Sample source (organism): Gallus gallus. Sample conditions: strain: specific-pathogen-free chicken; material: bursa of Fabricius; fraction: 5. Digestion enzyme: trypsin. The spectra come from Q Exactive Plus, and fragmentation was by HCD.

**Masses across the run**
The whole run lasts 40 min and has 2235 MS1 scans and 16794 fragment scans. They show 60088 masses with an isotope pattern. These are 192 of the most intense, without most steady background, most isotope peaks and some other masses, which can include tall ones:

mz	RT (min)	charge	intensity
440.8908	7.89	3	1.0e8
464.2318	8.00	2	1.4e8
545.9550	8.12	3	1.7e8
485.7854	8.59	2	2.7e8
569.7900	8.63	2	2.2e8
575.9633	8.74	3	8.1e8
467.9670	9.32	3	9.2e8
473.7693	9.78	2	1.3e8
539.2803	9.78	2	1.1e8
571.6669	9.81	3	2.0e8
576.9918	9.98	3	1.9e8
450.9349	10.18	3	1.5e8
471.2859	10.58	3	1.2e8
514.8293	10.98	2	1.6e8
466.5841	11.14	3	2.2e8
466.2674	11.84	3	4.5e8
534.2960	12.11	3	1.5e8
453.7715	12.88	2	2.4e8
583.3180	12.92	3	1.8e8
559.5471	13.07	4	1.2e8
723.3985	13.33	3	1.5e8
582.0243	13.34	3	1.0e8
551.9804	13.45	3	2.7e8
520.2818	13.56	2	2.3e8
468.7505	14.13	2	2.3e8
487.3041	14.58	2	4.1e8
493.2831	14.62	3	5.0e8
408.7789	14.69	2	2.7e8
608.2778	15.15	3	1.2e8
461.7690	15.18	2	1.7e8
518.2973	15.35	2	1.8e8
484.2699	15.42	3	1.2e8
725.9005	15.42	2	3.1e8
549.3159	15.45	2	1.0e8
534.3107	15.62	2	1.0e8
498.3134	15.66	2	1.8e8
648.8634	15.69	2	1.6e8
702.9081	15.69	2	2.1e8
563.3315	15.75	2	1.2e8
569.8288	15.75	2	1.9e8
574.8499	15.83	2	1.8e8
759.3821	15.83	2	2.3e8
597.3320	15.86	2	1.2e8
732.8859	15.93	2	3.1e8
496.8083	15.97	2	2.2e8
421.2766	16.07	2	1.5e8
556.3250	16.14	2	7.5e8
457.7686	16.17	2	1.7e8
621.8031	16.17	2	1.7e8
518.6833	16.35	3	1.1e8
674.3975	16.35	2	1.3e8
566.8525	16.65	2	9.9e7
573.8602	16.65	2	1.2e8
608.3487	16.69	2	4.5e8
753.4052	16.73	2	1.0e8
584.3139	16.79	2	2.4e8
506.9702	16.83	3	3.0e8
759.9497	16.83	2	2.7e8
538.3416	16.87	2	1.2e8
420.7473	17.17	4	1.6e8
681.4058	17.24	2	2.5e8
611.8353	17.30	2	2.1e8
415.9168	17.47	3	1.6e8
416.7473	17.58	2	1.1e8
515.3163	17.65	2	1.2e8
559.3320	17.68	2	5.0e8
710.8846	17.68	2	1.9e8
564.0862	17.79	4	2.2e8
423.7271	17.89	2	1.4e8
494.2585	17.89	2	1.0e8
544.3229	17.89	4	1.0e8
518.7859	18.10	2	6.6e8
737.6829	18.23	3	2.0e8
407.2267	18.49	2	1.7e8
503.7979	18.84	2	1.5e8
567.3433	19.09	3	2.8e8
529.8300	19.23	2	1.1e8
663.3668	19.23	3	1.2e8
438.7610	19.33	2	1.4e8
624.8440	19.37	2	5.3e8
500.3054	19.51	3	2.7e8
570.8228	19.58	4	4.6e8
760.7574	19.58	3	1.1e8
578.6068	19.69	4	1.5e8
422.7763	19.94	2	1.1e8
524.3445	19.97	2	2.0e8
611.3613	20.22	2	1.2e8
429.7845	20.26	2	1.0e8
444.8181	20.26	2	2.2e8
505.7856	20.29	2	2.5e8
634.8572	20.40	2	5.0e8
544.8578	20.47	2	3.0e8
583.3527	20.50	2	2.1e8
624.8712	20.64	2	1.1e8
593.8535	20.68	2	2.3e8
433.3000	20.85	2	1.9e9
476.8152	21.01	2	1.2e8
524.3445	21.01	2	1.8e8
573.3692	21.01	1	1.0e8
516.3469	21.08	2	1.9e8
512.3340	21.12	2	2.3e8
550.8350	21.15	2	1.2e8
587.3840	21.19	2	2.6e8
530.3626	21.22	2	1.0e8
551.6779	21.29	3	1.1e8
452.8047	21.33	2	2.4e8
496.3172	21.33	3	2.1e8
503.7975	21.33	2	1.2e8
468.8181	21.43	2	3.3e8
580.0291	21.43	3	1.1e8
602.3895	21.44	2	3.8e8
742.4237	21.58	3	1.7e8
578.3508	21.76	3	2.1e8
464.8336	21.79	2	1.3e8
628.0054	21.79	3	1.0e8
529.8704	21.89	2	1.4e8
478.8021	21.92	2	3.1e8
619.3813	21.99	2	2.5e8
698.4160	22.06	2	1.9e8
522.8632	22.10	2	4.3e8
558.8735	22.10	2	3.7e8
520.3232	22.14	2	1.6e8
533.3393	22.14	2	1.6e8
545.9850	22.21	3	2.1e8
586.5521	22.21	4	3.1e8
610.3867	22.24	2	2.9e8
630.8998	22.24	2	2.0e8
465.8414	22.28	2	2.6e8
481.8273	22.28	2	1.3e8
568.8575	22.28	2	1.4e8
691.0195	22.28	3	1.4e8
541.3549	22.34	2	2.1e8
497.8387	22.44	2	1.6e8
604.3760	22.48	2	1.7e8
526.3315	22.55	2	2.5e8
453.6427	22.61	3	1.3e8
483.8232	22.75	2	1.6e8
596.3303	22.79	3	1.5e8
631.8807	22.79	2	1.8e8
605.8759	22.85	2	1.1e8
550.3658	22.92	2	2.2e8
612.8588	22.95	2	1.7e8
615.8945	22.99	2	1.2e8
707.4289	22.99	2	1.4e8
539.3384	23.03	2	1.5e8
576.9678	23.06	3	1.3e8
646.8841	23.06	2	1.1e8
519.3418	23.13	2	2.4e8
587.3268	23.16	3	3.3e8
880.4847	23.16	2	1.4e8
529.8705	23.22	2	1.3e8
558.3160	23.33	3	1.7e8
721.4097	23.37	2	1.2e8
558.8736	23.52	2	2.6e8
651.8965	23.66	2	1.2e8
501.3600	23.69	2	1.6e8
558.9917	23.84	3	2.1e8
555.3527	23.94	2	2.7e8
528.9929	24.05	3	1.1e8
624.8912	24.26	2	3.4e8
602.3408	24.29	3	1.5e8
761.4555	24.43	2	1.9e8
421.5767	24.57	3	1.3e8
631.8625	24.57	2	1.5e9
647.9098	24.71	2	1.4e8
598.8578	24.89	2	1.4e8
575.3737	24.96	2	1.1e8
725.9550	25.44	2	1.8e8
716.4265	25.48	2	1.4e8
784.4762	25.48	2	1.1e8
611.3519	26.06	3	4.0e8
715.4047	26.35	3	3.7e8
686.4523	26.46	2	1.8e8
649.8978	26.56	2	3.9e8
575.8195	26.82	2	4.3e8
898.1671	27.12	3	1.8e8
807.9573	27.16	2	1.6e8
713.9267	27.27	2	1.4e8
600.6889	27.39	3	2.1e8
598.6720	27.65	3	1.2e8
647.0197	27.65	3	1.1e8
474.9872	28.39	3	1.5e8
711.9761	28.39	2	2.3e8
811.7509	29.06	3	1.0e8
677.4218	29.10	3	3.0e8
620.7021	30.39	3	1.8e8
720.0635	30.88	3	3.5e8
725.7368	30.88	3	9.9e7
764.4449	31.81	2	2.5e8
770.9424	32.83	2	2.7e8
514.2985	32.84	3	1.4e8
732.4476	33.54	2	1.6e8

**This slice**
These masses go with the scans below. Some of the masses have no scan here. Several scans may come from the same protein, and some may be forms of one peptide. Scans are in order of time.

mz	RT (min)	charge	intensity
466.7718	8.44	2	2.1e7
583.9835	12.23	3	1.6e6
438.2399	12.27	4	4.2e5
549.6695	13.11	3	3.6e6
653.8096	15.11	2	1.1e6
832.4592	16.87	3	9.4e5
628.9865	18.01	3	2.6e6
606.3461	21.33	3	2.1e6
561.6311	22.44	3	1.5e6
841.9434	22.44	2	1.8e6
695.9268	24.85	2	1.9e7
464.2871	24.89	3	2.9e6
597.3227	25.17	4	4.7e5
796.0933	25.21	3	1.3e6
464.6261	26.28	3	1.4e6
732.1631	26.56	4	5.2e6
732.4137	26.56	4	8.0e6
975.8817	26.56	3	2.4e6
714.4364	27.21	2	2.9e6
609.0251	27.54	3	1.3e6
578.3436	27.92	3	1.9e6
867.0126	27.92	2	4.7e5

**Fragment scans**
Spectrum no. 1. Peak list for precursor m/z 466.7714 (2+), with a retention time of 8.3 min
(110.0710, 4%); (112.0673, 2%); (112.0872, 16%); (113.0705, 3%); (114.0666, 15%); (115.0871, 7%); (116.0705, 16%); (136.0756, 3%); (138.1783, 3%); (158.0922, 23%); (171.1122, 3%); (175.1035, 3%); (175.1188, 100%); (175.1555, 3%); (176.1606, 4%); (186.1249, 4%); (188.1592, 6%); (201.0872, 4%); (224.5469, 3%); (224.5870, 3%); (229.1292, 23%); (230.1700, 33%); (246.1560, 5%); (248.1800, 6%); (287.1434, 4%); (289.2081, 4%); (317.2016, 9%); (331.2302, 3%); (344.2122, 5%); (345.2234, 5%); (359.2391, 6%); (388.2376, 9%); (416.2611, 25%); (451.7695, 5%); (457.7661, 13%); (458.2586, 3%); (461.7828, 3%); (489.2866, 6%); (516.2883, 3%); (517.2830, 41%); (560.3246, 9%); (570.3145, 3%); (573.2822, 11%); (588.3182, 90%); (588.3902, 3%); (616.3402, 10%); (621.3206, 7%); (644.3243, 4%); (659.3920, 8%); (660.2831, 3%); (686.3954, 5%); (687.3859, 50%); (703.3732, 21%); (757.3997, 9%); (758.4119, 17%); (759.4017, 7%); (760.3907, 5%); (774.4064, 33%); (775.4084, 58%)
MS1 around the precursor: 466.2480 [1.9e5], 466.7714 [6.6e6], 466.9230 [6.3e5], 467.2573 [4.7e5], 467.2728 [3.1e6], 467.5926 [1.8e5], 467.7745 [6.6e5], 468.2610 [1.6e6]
Matched peaks: 175.1188 (y1) | 588.3182 (b4) | 687.3859 (b5) | 517.2830 (b3) | 230.1700 (intact tag) | 416.2611 (y4) | 229.1292 (y2-NH3) | 158.0922 (y1-NH3) | 112.0872 (immonium R-NH3) | 457.7661 (p-H2O 2+) | 616.3402 (y6) | 560.3246 (a4) | 317.2016 (b1) | 388.2376 (b2) | 659.3920 (a5) | 489.2866 (a3) | 246.1560 (y2) | 345.2234 (y3) | 201.0872 (internal-AE) | 289.2081 (a1) | 171.1122 (internal-AV) | 458.2586 (p-NH3 2+)
Matches:
* [TMT6plex]-SAEAVAR (prob. 99%)
Source protein: Calcium-transporting ATPase (ATP2B4, A0A1D5PJX0)

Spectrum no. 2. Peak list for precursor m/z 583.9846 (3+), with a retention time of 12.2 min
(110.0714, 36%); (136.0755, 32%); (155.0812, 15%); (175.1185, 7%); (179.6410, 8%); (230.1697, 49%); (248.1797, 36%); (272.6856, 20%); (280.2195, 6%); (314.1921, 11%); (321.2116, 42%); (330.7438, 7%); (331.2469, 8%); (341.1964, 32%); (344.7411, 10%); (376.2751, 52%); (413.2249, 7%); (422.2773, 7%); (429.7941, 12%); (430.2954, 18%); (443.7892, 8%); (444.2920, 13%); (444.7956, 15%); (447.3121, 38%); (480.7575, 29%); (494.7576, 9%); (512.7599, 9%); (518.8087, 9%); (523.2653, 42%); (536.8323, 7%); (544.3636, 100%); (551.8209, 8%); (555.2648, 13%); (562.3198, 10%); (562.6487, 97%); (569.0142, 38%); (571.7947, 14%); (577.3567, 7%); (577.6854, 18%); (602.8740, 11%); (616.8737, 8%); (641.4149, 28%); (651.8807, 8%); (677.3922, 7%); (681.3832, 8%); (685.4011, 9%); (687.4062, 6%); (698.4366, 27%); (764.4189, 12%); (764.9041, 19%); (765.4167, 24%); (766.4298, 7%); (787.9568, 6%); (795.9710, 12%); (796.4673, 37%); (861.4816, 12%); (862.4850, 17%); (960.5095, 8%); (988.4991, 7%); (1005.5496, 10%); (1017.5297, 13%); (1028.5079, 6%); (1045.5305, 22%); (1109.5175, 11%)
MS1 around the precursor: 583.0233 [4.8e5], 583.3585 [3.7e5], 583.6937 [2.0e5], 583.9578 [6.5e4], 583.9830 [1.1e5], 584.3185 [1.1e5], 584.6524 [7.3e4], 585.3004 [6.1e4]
Matched peaks: 544.3636 (y3) | 562.6487 (p-CH4SO 3+) | 376.2751 (y1) | 230.1697 (intact tag) | 321.2116 (y4 2+) | 447.3121 (y2) | 136.0755 (immonium Y) | 641.4149 (y4) | 698.4366 (y5) | 272.6856 (y3 2+) | 555.2648 (b8 2+) | 1109.5175 (b8) | 1005.5496 (y8) | 681.3832 (b4-CH4SO) | 988.4991 (b7-CH4SO)
Matches:
* [TMT6plex]-RPM[Oxidation]DGSYGPPAK[TMT6plex] (prob. 99%)
Source protein: AT-rich interaction domain 1A (ARID1A, A0A8V0YQD7)

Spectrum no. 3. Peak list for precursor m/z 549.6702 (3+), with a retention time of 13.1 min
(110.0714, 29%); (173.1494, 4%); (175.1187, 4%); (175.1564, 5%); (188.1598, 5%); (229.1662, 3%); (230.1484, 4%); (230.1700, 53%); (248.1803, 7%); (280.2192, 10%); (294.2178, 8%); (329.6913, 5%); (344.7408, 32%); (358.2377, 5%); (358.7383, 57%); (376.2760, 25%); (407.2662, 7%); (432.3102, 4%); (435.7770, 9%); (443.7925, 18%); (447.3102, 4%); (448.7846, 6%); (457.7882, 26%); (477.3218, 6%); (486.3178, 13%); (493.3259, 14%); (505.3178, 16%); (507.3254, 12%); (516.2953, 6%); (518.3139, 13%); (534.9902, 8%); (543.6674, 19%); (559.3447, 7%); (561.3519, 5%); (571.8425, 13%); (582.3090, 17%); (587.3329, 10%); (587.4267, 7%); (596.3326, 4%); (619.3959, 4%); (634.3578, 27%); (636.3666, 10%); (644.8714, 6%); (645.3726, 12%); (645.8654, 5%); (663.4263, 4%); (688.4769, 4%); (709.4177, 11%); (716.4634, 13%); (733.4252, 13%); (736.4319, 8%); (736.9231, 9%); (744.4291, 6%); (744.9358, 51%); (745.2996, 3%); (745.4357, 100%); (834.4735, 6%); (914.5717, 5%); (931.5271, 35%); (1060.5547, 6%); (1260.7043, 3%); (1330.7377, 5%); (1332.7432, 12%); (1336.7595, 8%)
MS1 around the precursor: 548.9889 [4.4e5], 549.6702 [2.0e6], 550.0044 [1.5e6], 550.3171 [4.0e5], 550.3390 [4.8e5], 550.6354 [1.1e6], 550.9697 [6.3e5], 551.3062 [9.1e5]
Matched peaks: 358.7383 (b2 2+) | 230.1700 (intact tag) | 931.5271 (y6) | 634.3578 (y3) | 457.7882 (b4 2+) | 376.2760 (y1) | 543.6674 (p-H2O 3+) | 505.3178 (y2) | 733.4252 (y4) | 716.4634 (b2) | 571.8425 (b6 2+) | 507.3254 (b5 2+) | 636.3666 (b7 2+) | 294.2178 (b1 2+) | 587.4267 (b1) | 407.2662 (b3 2+) | 834.4735 (y5) | 1060.5547 (y7) | 448.7846 (b4-H2O 2+) | 914.5717 (b4) | 688.4769 (a2)
Matches:
* [TMT6plex]-K[TMT6plex]EPTVEEK[TMT6plex] (prob. 99%)
Source protein: Hepatoma-derived growth factor-related protein 2 (HDGFRP2, A0A8V1A7X4)

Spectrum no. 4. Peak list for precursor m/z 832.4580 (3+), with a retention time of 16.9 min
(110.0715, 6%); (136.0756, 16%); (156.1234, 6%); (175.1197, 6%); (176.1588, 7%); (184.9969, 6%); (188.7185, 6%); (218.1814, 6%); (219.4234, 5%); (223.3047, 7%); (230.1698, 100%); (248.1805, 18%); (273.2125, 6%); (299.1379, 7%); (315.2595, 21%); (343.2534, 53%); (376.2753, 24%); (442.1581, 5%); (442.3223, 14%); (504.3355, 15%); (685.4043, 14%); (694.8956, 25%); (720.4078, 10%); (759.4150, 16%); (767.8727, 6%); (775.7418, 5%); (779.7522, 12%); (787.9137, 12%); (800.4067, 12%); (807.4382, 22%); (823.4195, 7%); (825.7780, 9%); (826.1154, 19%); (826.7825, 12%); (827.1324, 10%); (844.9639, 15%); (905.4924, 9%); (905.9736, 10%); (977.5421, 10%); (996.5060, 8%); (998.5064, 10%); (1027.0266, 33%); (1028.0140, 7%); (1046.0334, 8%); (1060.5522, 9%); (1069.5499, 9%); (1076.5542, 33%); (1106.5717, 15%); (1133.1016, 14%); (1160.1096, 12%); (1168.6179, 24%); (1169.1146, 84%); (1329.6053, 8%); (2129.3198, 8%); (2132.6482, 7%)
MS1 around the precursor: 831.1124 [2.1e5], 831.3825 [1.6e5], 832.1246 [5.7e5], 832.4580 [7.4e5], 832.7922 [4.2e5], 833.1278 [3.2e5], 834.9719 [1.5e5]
Matched peaks: 230.1698 (intact tag) | 343.2534 (b1) | 1076.5542 (y17 2+) | 1027.0266 (y16 2+) | 694.8956 (b10 2+) | 376.2753 (y1) | 807.4382 (y5) | 315.2595 (a1) | 826.1154 (p-H2O 3+) | 759.4150 (b11 2+) | 504.3355 (y2) | 1106.5717 (y8) | 442.3223 (b2) | 685.4043 (b5) | 787.9137 (b12 2+) | 720.4078 (y4) | 977.5421 (y7) | 998.5064 (y15 2+) | 905.4924 (y13 2+)
Matches:
* [TMT6plex]-IVGGEGSSK[TMT6plex]DEGISSEQK[TMT6plex] selected as M+1 (prob. 99%)
Source protein: ITPR interacting domain containing 2 (SSFA2, A0A8V0ZVK6)

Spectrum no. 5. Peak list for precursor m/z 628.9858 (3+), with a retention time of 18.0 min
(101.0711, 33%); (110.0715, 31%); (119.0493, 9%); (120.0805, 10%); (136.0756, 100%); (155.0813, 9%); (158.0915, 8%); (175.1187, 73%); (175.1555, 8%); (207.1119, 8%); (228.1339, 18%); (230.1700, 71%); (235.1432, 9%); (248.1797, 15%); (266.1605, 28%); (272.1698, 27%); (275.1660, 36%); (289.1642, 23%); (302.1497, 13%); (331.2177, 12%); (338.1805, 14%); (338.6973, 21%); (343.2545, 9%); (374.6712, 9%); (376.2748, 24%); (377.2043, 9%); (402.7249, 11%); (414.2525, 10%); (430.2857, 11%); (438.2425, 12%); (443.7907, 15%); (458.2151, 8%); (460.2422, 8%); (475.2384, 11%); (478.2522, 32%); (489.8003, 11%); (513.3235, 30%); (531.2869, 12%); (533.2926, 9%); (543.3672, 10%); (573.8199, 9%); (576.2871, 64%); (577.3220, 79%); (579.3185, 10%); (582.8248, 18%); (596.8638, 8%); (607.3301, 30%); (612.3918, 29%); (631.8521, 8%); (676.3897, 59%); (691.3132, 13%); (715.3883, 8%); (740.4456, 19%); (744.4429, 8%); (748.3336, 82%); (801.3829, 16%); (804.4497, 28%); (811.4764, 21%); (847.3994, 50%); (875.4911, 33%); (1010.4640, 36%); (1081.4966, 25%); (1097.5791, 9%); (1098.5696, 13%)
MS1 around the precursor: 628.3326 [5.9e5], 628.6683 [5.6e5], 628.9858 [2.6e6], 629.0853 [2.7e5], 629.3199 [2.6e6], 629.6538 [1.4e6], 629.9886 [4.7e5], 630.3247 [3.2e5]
Matched peaks: 136.0756 (immonium Y) | 748.3336 (y6) | 577.3220 (b3) | 175.1187 (y1) | 230.1700 (intact tag) | 576.2871 (y4) | 676.3897 (b4) | 847.3994 (y7) | 1010.4640 (y8) | 875.4911 (b6) | 101.0711 (immonium Q) | 478.2522 (b2) | 110.0715 (immonium H) | 513.3235 (b3-CH4SO) | 612.3918 (b4-CH4SO) | 804.4497 (b5) | 1081.4966 (y9) | 740.4456 (b5-CH4SO) | 228.1339 (internal-VQ) | 338.1805 (y2) | 691.3132 (y5) | 475.2384 (y3) | 414.2525 (b2-CH4SO) | 377.2043 (b1) | 374.6712 (y6 2+) | 158.0915 (y1-NH3) | 460.2422 (b2-H2O) | 458.2151 (y3-NH3)
Matches:
* [TMT6plex]-M[Oxidation]TVVQAYVGDTHYR (prob. 99%)
Source protein: Calcium-transporting ATPase (ATP2B4, A0A1D5PJX0)

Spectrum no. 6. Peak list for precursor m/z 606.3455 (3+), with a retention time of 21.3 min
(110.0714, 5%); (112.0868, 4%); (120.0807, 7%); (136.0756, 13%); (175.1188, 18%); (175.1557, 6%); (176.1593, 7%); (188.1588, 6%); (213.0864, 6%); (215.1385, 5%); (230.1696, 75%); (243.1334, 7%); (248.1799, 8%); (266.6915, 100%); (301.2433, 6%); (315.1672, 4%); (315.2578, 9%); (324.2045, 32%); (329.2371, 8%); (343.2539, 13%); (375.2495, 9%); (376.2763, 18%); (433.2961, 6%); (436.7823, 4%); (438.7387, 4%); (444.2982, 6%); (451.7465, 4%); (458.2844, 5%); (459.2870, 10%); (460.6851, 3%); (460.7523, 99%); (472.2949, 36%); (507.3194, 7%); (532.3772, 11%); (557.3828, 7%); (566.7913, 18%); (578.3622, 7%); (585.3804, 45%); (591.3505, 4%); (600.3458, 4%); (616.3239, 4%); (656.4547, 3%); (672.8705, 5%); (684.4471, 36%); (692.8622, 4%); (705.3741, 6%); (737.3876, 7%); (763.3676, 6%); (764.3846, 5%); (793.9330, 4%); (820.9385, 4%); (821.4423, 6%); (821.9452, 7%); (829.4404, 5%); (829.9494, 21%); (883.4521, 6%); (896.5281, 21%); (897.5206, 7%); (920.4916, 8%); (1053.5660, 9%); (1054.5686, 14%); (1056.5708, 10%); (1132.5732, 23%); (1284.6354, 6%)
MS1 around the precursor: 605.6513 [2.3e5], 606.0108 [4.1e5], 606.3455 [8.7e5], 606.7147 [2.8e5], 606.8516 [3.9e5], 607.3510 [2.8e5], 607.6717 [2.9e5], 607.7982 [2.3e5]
Matched peaks: 266.6915 (y2 2+) | 460.7523 (y6 2+) | 230.1696 (intact tag) | 585.3804 (b3) | 684.4471 (b4) | 472.2949 (b2) | 324.2045 (y3 2+) | 1132.5732 (y8) | 896.5281 (b6) | 566.7913 (y8 2+) | 175.1188 (y1) | 343.2539 (b1) | 532.3772 (y2) | 315.2578 (a1) | 920.4916 (y6) | 243.1334 (internal-EI) | 557.3828 (a3) | 737.3876 (y11 2+) | 444.2982 (a2) | 213.0864 (internal-PD) | 1284.6354 (b10) | 672.8705 (y10 2+) | 215.1385 (internal-EI-CO) | 616.3239 (y9 2+) | 112.0868 (immonium R-NH3) | 451.7465 (y6-H2O 2+) | 656.4547 (a4)
Matches:
* [TMT6plex]-LEIVPDGTDDK[TMT6plex]R selected as M+1 (prob. 99%)
Source protein: ITPR interacting domain containing 2 (SSFA2, A0A8V0ZVK6)

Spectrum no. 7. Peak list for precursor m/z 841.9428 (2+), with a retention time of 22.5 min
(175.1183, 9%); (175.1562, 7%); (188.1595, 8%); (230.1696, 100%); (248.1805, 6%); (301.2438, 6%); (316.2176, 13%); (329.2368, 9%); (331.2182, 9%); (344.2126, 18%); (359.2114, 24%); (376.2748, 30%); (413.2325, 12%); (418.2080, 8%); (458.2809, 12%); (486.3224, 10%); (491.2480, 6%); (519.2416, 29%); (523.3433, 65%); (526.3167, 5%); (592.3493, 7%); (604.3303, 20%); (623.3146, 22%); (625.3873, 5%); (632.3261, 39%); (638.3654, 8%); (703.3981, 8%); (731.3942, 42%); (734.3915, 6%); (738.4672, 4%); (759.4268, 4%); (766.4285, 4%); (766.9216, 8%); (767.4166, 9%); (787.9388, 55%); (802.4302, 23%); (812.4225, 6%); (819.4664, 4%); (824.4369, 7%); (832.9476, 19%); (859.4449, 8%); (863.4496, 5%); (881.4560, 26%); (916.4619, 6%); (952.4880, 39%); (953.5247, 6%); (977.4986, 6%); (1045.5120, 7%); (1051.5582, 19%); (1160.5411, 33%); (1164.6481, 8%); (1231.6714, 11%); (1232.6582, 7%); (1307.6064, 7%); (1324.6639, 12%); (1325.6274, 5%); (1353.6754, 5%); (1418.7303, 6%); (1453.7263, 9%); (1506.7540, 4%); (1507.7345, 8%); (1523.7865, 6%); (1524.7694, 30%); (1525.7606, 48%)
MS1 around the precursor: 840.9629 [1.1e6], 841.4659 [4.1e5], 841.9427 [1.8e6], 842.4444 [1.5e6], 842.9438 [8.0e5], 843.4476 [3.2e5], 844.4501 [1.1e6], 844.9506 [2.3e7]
Matched peaks: 230.1696 (intact tag) | 523.3433 (y2) | 731.3942 (b4) | 952.4880 (y7) | 632.3261 (b3) | 1160.5411 (b9) | 376.2748 (y1) | 519.2416 (b2) | 881.4560 (y6) | 359.2114 (b1) | 802.4302 (b5) | 604.3303 (a3) | 1051.5582 (y8) | 832.9476 (p-H2O 2+) | 1324.6639 (y10) | 767.4166 (y4) | 331.2182 (a1) | 638.3654 (y3) | 859.4449 (b6) | 703.3981 (a4) | 1164.6481 (y9) | 824.4369 (y5) | 1045.5120 (b8) | 1307.6064 (b10) | 491.2480 (a2) | 916.4619 (b7) | 863.4496 (y6-H2O)
Matches:
* [TMT6plex]-EC[Carbamidomethyl]LVAGGEDFK[TMT6plex] (prob. 99%)
Source protein: Serine-threonine kinase receptor-associated protein (STRAP, Q5ZL33)

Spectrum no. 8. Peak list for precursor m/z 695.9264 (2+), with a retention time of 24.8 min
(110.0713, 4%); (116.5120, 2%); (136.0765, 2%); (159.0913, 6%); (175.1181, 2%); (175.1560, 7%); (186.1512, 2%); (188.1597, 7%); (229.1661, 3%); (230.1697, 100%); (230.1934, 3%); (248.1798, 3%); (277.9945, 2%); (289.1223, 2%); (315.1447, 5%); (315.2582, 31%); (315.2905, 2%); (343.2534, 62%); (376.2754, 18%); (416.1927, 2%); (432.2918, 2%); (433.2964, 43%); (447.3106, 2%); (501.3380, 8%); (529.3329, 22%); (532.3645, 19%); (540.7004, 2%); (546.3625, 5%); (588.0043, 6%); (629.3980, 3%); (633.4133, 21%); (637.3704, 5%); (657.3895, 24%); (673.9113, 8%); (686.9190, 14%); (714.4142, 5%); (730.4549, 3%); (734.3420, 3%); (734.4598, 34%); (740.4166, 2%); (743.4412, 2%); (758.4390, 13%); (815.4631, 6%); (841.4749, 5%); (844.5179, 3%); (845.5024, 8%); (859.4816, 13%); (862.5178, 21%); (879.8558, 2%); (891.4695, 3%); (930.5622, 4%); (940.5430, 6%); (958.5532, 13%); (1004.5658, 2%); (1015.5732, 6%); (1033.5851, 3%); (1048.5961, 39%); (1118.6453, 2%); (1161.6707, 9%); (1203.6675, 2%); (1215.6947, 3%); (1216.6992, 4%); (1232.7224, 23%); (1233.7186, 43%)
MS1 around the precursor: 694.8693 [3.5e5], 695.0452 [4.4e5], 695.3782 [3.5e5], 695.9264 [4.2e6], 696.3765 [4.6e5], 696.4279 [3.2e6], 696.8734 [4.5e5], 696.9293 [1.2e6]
Matched peaks: 230.1697 (intact tag) | 343.2534 (b1) | 433.2964 (y2) | 1048.5961 (y7) | 734.4598 (y5) | 315.2582 (a1) | 657.3895 (b3) | 529.3329 (b2) | 862.5178 (y6) | 633.4133 (y4) | 532.3645 (y3) | 376.2754 (y1) | 686.9190 (p-H2O 2+) | 859.4816 (b5) | 958.5532 (b6) | 758.4390 (b4) | 501.3380 (a2) | 1015.5732 (b7) | 940.5430 (b6-H2O) | 159.0913 (immonium W) | 315.1447 (internal-WQ) | 841.4749 (b5-H2O) | 930.5622 (a6) | 629.3980 (a3) | 416.1927 (internal-WQT)
Matches:
* [TMT6plex]-LWQTTVGK[TMT6plex] (prob. 99%)
Source protein: Serine-threonine kinase receptor-associated protein (STRAP, Q5ZL33)

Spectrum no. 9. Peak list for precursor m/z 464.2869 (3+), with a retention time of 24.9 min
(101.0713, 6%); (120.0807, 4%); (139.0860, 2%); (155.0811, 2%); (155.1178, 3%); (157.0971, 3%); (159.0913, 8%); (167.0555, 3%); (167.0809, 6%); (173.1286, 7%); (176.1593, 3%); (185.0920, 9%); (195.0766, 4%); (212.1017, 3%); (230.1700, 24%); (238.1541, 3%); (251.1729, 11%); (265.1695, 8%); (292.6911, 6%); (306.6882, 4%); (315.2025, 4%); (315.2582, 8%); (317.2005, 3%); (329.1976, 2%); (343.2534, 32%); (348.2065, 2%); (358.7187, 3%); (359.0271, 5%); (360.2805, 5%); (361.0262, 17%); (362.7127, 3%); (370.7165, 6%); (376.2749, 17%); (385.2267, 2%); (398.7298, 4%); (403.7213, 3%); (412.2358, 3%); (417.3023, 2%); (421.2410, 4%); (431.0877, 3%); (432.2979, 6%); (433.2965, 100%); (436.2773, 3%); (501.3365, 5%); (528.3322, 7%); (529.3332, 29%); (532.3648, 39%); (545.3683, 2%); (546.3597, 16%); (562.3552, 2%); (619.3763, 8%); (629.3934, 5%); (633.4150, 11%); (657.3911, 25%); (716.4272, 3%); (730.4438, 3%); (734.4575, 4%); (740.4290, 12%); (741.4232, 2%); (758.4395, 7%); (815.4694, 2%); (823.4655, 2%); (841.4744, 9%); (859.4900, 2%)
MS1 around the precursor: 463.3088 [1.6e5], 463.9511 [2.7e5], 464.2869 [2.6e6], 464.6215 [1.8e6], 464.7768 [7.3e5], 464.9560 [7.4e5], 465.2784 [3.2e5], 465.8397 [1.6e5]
Same neutral mass as scan 8, in a different charge state and at about the same time. Shared peaks include scan 8's b3, b4, b5, y1, y2, y3, y4 and y5.
Matched peaks: 433.2965 (y2) | 532.3648 (y3) | 343.2534 (b1) | 529.3332 (b2) | 657.3911 (b3) | 230.1700 (intact tag) | 376.2749 (y1) | 740.4290 (b4-H2O) | 633.4150 (y4) | 841.4744 (b5-H2O) | 315.2582 (a1) | 159.0913 (immonium W) | 758.4395 (b4) | 101.0713 (immonium Q) | 501.3365 (a2) | 629.3934 (a3) | 734.4575 (y5) | 157.0971 (internal-VG) | 730.4438 (a4) | 859.4900 (b5)
Matches:
* [TMT6plex]-LWQTTVGK[TMT6plex] (prob. 99%)
Source protein: Serine-threonine kinase receptor-associated protein (STRAP, Q5ZL33)

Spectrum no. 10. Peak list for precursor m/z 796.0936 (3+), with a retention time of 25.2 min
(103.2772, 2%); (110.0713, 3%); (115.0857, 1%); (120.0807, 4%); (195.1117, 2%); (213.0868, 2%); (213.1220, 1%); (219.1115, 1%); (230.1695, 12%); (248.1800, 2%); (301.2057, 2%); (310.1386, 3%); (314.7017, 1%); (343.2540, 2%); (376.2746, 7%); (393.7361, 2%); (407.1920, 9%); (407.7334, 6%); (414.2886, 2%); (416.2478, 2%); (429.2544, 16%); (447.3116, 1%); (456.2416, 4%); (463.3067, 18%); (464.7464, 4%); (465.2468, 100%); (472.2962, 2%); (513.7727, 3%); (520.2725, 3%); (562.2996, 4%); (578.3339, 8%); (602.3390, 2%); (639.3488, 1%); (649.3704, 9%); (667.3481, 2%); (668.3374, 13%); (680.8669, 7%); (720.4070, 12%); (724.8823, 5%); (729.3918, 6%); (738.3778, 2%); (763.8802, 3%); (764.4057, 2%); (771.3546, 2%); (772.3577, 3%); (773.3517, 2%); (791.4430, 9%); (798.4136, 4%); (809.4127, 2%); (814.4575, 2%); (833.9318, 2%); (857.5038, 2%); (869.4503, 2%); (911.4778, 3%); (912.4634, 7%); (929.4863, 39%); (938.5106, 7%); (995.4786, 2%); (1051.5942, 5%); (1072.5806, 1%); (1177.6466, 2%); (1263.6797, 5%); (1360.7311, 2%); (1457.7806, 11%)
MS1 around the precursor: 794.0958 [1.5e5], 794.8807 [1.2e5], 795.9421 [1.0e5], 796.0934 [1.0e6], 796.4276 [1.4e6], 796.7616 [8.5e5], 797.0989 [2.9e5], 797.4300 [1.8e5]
Matched peaks: 465.2468 (b6 2+) | 929.4863 (b6) | 463.3067 (y2) | 668.3374 (b10 2+) | 230.1695 (intact tag) | 720.4070 (y5) | 1457.7806 (y12) | 791.4430 (y6) | 649.3704 (y4) | 407.1920 (internal-DPPP) | 578.3339 (y3) | 938.5106 (y7) | 680.8669 (y11 2+) | 376.2746 (y1) | 912.4634 (b6-NH3) | 407.7334 (b5 2+) | 729.3918 (y12 2+) | 1263.6797 (y10) | 724.8823 (b11 2+) | 1051.5942 (y8) | 798.4136 (b12 2+) | 456.2416 (b6-H2O 2+) | 120.0807 (immonium F) | 562.2996 (b8 2+) | 513.7727 (b7 2+) | 520.2725 (internal-PPPDI) | 310.1386 (internal-DPP) | 911.4778 (b6-H2O) | 833.9318 (b13 2+) | 1360.7311 (y11) | 869.4503 (b14 2+) | 213.0868 (internal-DP) | 472.2962 (b2) | 195.1117 (internal-PP) | 343.2540 (b1) | 814.4575 (b5) | 219.1115 (internal-FA) | 314.7017 (b3 2+)
Matches:
* [TMT6plex]-IERGEDPPPDIFAAADSK[TMT6plex] (prob. 99%)
Source protein: AT-rich interaction domain 1A (ARID1A, A0A8V0YQD7)

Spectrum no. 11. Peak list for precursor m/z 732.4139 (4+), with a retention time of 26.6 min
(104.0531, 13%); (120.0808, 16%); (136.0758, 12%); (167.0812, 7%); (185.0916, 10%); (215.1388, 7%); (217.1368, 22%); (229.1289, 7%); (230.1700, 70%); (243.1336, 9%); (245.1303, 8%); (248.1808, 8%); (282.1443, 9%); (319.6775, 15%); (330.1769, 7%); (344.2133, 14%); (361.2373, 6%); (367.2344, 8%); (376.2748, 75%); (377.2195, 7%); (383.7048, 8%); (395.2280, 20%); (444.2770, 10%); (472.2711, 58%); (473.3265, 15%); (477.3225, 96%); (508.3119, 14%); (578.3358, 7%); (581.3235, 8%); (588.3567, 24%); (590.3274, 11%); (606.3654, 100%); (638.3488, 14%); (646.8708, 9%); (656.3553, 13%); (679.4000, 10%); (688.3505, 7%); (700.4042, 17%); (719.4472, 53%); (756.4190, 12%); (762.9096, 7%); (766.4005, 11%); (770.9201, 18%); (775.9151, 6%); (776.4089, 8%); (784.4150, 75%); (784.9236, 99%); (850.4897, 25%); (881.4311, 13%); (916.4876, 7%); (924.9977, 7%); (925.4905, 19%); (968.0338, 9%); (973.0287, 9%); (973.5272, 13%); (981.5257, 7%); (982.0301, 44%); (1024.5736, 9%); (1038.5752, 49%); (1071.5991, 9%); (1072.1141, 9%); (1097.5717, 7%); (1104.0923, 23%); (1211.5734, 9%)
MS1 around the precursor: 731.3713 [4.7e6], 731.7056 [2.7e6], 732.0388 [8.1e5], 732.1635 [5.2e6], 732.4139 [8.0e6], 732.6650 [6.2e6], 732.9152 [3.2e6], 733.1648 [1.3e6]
Matched peaks: 606.3654 (y3) | 784.9236 (b10 2+) | 477.3225 (y2) | 784.4150 (b5) | 376.2748 (y1) | 230.1700 (intact tag) | 472.2711 (b2) | 719.4472 (y4) | 1038.5752 (b15 2+) | 982.0301 (b14 2+) | 850.4897 (y5) | 588.3567 (y3-H2O) | 1104.0923 (b16 2+) | 217.1368 (internal-LM-CO) | 395.2280 (internal-PPSL) | 925.4905 (b13 2+) | 344.2133 (b1) | 638.3488 (b4-H2O) | 508.3119 (internal-PPSLL) | 104.0531 (immonium M) | 656.3553 (b4) | 973.5272 (b14-NH3 2+) | 756.4190 (a5) | 766.4005 (b5-H2O) | 679.4000 (y10 2+) | 185.0916 (internal-PS) | 444.2770 (a2) | 243.1336 (internal-IE) | 973.0287 (b14-H2O 2+) | 1211.5734 (b9) | 282.1443 (internal-PPS) | 776.4089 (b10-NH3 2+) | 245.1303 (internal-LM) | 215.1388 (internal-IE-CO) | 916.4876 (b13-H2O 2+) | 167.0812 (internal-PS-H2O) | 775.9151 (b10-H2O 2+)
Matches:
* [TMT6plex]-NQPSQPSNEK[TMT6plex]PPSLLMIETK[TMT6plex] selected as M+1 (prob. 99%)
Source protein: U2 snRNP-associated SURP motif-containing protein (U2SURP, A0A8V0YTU7)

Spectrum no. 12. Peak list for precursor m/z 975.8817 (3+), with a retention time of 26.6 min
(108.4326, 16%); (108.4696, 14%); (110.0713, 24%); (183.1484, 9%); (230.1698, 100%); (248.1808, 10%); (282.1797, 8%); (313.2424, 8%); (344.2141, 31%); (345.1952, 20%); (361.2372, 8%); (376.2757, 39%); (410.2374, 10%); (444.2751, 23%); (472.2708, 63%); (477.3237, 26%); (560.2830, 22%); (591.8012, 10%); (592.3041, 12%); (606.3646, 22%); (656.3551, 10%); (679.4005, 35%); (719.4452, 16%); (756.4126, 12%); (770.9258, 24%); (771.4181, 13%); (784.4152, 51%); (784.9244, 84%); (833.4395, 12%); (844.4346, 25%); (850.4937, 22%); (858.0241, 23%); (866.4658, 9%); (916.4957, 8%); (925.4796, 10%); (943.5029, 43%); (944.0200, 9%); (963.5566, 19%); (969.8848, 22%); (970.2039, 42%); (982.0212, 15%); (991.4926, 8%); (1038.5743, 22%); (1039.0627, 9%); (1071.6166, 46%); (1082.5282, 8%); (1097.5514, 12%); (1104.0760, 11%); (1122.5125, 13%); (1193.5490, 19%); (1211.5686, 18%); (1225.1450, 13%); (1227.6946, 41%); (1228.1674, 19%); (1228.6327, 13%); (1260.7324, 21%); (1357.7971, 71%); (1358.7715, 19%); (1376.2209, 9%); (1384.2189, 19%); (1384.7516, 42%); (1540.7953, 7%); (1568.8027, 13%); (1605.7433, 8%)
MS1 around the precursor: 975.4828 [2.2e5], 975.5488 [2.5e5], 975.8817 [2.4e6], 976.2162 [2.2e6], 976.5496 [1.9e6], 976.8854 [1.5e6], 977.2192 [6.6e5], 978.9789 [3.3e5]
Matched peaks: 230.1698 (intact tag) | 784.9244 (b10 2+) | 1357.7971 (y10) | 472.2708 (b2) | 784.4152 (b5) | 1071.6166 (y15 2+) | 970.2039 (p-NH3 3+) | 1227.6946 (y18 2+) | 376.2757 (y1) | 679.4005 (y10 2+) | 344.2141 (b1) | 477.3237 (y2) | 858.0241 (y11 2+) | 444.2751 (a2) | 850.4937 (y5) | 969.8848 (p-H2O 3+) | 606.3646 (y3) | 1038.5743 (b15 2+) | 1260.7324 (y9) | 963.5566 (y6) | 1211.5686 (b9) | 719.4452 (y4) | 982.0212 (b14 2+) | 1225.1450 (b18 2+) | 833.4395 (b11 2+) | 925.4796 (b13 2+) | 656.3551 (b4) | 1082.5282 (b8) | 916.4957 (b13-H2O 2+)
Matches:
* [TMT6plex]-NQPSQPSNEK[TMT6plex]PPSLLMIETK[TMT6plex] (prob. 99%)
Source protein: U2 snRNP-associated SURP motif-containing protein (U2SURP, A0A8V0YTU7)

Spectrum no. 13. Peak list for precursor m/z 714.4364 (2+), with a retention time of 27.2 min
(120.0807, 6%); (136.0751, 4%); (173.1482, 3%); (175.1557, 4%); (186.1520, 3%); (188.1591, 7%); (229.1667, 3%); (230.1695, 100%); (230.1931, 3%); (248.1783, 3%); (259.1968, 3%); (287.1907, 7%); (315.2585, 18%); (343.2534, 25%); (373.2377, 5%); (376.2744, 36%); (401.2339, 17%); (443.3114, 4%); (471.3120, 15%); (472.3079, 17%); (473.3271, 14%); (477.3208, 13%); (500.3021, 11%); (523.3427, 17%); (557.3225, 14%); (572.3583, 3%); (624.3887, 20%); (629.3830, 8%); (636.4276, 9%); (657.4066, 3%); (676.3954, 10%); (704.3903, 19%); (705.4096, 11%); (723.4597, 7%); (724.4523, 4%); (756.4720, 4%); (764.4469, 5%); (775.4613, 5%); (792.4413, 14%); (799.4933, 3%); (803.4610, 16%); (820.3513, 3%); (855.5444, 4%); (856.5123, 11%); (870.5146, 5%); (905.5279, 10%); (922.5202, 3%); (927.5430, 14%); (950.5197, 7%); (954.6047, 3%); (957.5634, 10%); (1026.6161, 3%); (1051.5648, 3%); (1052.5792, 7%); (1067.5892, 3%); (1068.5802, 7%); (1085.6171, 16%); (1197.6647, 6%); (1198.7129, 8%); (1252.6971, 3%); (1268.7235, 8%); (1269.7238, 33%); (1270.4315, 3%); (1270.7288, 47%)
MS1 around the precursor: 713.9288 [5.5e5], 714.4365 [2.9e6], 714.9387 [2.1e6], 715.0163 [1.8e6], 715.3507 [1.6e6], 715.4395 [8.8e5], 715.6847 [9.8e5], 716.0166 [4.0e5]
Matched peaks: 230.1695 (intact tag) | 376.2744 (y1) | 343.2534 (b1) | 315.2585 (a1) | 523.3427 (y2) | 1085.6171 (y7) | 471.3120 (b2) | 792.4413 (b5) | 856.5123 (y5) | 905.5279 (b6) | 957.5634 (y6) | 636.4276 (y3) | 629.3830 (b4) | 1068.5802 (y7-NH3) | 120.0807 (immonium F) | 764.4469 (a5) | 136.0751 (immonium Y) | 799.4933 (y4) | 572.3583 (b3)
Matches:
* [TMT6plex]-IQTGYIFK[TMT6plex] (prob. 99%)
Source protein: Regulator of microtubule dynamics protein 3 (RMDN3, A0A8V0ZZC4)

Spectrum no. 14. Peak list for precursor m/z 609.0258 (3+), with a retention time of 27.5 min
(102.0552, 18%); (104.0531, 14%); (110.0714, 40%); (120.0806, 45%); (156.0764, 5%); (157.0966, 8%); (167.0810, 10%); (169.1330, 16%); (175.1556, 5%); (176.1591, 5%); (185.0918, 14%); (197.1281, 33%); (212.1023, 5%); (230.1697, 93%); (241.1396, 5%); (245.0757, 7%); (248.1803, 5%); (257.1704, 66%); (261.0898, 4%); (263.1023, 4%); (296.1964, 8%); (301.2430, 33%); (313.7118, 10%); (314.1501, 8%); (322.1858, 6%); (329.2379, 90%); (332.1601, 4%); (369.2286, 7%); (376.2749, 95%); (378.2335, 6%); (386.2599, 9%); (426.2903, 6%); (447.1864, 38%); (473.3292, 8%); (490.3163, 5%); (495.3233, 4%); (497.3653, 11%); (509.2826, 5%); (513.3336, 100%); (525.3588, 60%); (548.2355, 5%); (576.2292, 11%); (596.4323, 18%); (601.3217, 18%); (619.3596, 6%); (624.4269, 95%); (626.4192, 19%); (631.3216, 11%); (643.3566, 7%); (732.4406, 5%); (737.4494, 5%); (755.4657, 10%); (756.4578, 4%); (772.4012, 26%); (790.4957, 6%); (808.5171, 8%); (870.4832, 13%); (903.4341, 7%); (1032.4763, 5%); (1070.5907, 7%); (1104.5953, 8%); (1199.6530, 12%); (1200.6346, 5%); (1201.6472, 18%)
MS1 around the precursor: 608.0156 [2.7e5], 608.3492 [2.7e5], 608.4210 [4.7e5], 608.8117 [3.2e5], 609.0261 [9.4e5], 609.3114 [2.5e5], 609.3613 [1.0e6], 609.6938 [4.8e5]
Matched peaks: 513.3336 (y2) | 376.2749 (y1) | 624.4269 (b4) | 230.1697 (intact tag) | 329.2379 (b1) | 257.1704 (y2 2+) | 525.3588 (b3) | 120.0806 (immonium F) | 110.0714 (immonium H) | 447.1864 (internal-PSFD) | 197.1281 (internal-PV) | 301.2430 (a1) | 626.4192 (y3) | 1201.6472 (y8) | 601.3217 (y8 2+) | 596.4323 (a4) | 102.0552 (immonium E) | 169.1330 (internal-PV-CO) | 185.0918 (internal-PS) | 870.4832 (y5) | 1199.6530 (b9) | 576.2292 (internal-PSFDE) | 497.3653 (a3) | 167.0810 (internal-PS-H2O) | 313.7118 (y3 2+) | 755.4657 (y4) | 1104.5953 (y7) | 296.1964 (internal-PVV) | 808.5171 (b6) | 157.0966 (internal-PS-CO) | 314.1501 (internal-PSF-H2O) | 369.2286 (y4-H2O 2+) | 1070.5907 (b8) | 245.0757 (internal-DE) | 426.2903 (b2) | 790.4957 (b6-H2O) | 378.2335 (y4 2+) | 737.4494 (y4-H2O) | 509.2826 (y6 2+) | 332.1601 (internal-PSF) | 495.3233 (y2-H2O) | 263.1023 (internal-FD)
Matches:
* [TMT6plex]-VPVVPSFDEIHK[TMT6plex] (prob. 99%)
Source protein: ITPR interacting domain containing 2 (SSFA2, A0A8V0ZVK6)

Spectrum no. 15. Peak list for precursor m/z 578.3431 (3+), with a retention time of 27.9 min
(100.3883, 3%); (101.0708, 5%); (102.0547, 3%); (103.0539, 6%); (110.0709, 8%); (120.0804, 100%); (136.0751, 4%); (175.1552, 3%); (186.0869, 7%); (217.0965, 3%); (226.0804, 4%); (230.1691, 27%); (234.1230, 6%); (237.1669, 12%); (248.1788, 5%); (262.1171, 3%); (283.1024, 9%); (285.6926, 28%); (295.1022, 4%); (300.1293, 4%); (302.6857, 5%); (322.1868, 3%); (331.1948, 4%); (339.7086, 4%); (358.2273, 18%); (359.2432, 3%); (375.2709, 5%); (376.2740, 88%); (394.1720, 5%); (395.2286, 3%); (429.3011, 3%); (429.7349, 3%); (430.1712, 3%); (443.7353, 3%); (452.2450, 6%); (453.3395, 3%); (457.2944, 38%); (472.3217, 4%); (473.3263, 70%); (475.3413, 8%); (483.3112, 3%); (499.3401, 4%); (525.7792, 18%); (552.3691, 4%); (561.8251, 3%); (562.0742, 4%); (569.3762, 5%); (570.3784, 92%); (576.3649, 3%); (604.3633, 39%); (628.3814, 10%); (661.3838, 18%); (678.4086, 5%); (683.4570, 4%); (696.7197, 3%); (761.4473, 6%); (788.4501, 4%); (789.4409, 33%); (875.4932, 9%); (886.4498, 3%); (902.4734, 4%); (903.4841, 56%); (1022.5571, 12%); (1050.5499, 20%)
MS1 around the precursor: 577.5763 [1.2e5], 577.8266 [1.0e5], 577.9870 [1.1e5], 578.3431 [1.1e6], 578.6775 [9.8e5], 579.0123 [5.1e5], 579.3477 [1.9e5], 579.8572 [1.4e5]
Matched peaks: 120.0804 (immonium F) | 570.3784 (y3) | 376.2740 (y1) | 473.3263 (y2) | 903.4841 (b6) | 604.3633 (b3) | 457.2944 (b2) | 789.4409 (b5) | 285.6926 (y3 2+) | 230.1691 (intact tag) | 1050.5499 (b7) | 358.2273 (b1) | 661.3838 (b4) | 1022.5571 (a7) | 237.1669 (y2 2+) | 875.4932 (a6) | 186.0869 (internal-GQ) | 234.1230 (internal-NF-CO) | 761.4473 (a5) | 101.0708 (immonium Q) | 552.3691 (y3-H2O) | 300.1293 (internal-GQN) | 683.4570 (y4) | 429.3011 (a2) | 886.4498 (b6-NH3) | 359.2432 (y1-NH3) | 576.3649 (a3) | 262.1171 (internal-NF)
Matches:
* [TMT6plex]-QVFGQNFIPPK[TMT6plex] (prob. 99%)
Source protein: Calcium-transporting ATPase (ATP2B4, A0A1D5PJX0)

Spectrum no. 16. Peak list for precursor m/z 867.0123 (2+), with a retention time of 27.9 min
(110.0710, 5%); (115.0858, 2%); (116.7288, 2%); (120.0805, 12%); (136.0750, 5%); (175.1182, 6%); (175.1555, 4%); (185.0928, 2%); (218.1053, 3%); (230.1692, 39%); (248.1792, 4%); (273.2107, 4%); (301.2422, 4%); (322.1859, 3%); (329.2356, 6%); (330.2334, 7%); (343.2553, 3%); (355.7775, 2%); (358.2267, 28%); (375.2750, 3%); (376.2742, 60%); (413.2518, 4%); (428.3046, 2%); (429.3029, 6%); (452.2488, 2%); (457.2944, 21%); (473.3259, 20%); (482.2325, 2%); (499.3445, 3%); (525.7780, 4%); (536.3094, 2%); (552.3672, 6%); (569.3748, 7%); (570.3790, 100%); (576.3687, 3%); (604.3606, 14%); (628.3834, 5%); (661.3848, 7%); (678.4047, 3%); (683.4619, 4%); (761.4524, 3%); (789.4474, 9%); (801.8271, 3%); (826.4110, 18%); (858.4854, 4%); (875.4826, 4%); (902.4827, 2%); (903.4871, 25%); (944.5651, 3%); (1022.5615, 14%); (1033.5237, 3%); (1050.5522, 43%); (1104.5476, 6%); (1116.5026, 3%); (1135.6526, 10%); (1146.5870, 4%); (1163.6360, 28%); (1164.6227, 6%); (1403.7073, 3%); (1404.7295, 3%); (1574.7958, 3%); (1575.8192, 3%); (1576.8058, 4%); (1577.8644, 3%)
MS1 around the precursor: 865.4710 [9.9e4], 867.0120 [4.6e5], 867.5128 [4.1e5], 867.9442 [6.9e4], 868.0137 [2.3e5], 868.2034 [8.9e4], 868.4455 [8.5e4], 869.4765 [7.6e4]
Same neutral mass as scan 15, in a different charge state and at about the same time. The peaks in common include that scan's b4, b5, b6, b7, y1, y2, y3 and y4.
Matched peaks: 570.3790 (y3) | 376.2742 (y1) | 1050.5522 (b7) | 230.1692 (intact tag) | 1163.6360 (b8) | 358.2267 (b1) | 903.4871 (b6) | 457.2944 (b2) | 473.3259 (y2) | 1022.5615 (a7) | 604.3606 (b3) | 120.0805 (immonium F) | 789.4474 (b5) | 330.2334 (a1) | 661.3848 (b4) | 429.3029 (a2) | 552.3672 (y3-H2O) | 683.4619 (y4) | 1033.5237 (b7-NH3) | 944.5651 (y6) | 761.4524 (a5) | 576.3687 (a3)
Matches:
* [TMT6plex]-QVFGQNFIPPK[TMT6plex] (prob. 99%)
Source protein: Calcium-transporting ATPase (ATP2B4, A0A1D5PJX0)

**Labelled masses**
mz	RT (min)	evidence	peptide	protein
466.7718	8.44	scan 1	[TMT6plex]-SAEAVAR	ATP2B4
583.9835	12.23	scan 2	[TMT6plex]-RPM[Oxidation]DGSYGPPAK[TMT6plex]	ARID1A
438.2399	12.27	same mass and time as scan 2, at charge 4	[TMT6plex]-RPM[Oxidation]DGSYGPPAK[TMT6plex]	ARID1A
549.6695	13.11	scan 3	[TMT6plex]-K[TMT6plex]EPTVEEK[TMT6plex]	HDGFRP2
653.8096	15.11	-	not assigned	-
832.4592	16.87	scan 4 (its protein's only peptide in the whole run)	[TMT6plex]-IVGGEGSSK[TMT6plex]DEGISSEQK[TMT6plex] selected as M+1	SSFA2 (rests on one peptide)
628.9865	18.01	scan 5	[TMT6plex]-M[Oxidation]TVVQAYVGDTHYR	ATP2B4
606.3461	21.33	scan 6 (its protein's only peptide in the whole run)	[TMT6plex]-LEIVPDGTDDK[TMT6plex]R selected as M+1	SSFA2 (rests on one peptide)
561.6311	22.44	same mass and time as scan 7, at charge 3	[TMT6plex]-EC[Carbamidomethyl]LVAGGEDFK[TMT6plex]	STRAP
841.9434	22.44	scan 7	[TMT6plex]-EC[Carbamidomethyl]LVAGGEDFK[TMT6plex]	STRAP
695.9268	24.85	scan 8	[TMT6plex]-LWQTTVGK[TMT6plex]	STRAP
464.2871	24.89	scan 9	[TMT6plex]-LWQTTVGK[TMT6plex]	STRAP
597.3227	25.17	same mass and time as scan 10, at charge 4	[TMT6plex]-IERGEDPPPDIFAAADSK[TMT6plex]	ARID1A
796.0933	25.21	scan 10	[TMT6plex]-IERGEDPPPDIFAAADSK[TMT6plex]	ARID1A
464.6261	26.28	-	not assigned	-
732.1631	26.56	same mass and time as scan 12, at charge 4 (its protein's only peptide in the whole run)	[TMT6plex]-NQPSQPSNEK[TMT6plex]PPSLLMIETK[TMT6plex]	U2SURP (rests on one peptide)
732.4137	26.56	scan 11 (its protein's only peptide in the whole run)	[TMT6plex]-NQPSQPSNEK[TMT6plex]PPSLLMIETK[TMT6plex] selected as M+1	U2SURP (rests on one peptide)
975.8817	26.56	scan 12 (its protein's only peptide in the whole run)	[TMT6plex]-NQPSQPSNEK[TMT6plex]PPSLLMIETK[TMT6plex]	U2SURP (rests on one peptide)
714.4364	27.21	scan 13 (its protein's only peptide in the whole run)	[TMT6plex]-IQTGYIFK[TMT6plex]	RMDN3 (rests on one peptide)
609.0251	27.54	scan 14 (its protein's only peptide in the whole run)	[TMT6plex]-VPVVPSFDEIHK[TMT6plex]	SSFA2 (rests on one peptide)
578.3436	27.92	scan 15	[TMT6plex]-QVFGQNFIPPK[TMT6plex]	ATP2B4
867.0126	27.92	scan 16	[TMT6plex]-QVFGQNFIPPK[TMT6plex]	ATP2B4

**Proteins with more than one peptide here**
- Scans 1, 5, 15 and 16: 3 peptides of Calcium-transporting ATPase (ATP2B4, A0A1D5PJX0). These scans cover residues 38-44, 79-89 and 476-489 of its 1208 residues.
- Scans 2 and 10: 2 peptides of AT-rich interaction domain 1A (ARID1A, A0A8V0YQD7). These scans cover residues 1112-1129 and 1373-1384 of its 2277 residues.
- Scans 4, 6 and 14: 3 peptides of ITPR interacting domain containing 2 (SSFA2, A0A8V0ZVK6). These scans cover residues 384-395, 639-656 and 1206-1217 of its 1266 residues.
- Scans 7, 8 and 9: 2 peptides of Serine-threonine kinase receptor-associated protein (STRAP, Q5ZL33). These scans cover residues 236-246 and 291-298 of its 350 residues.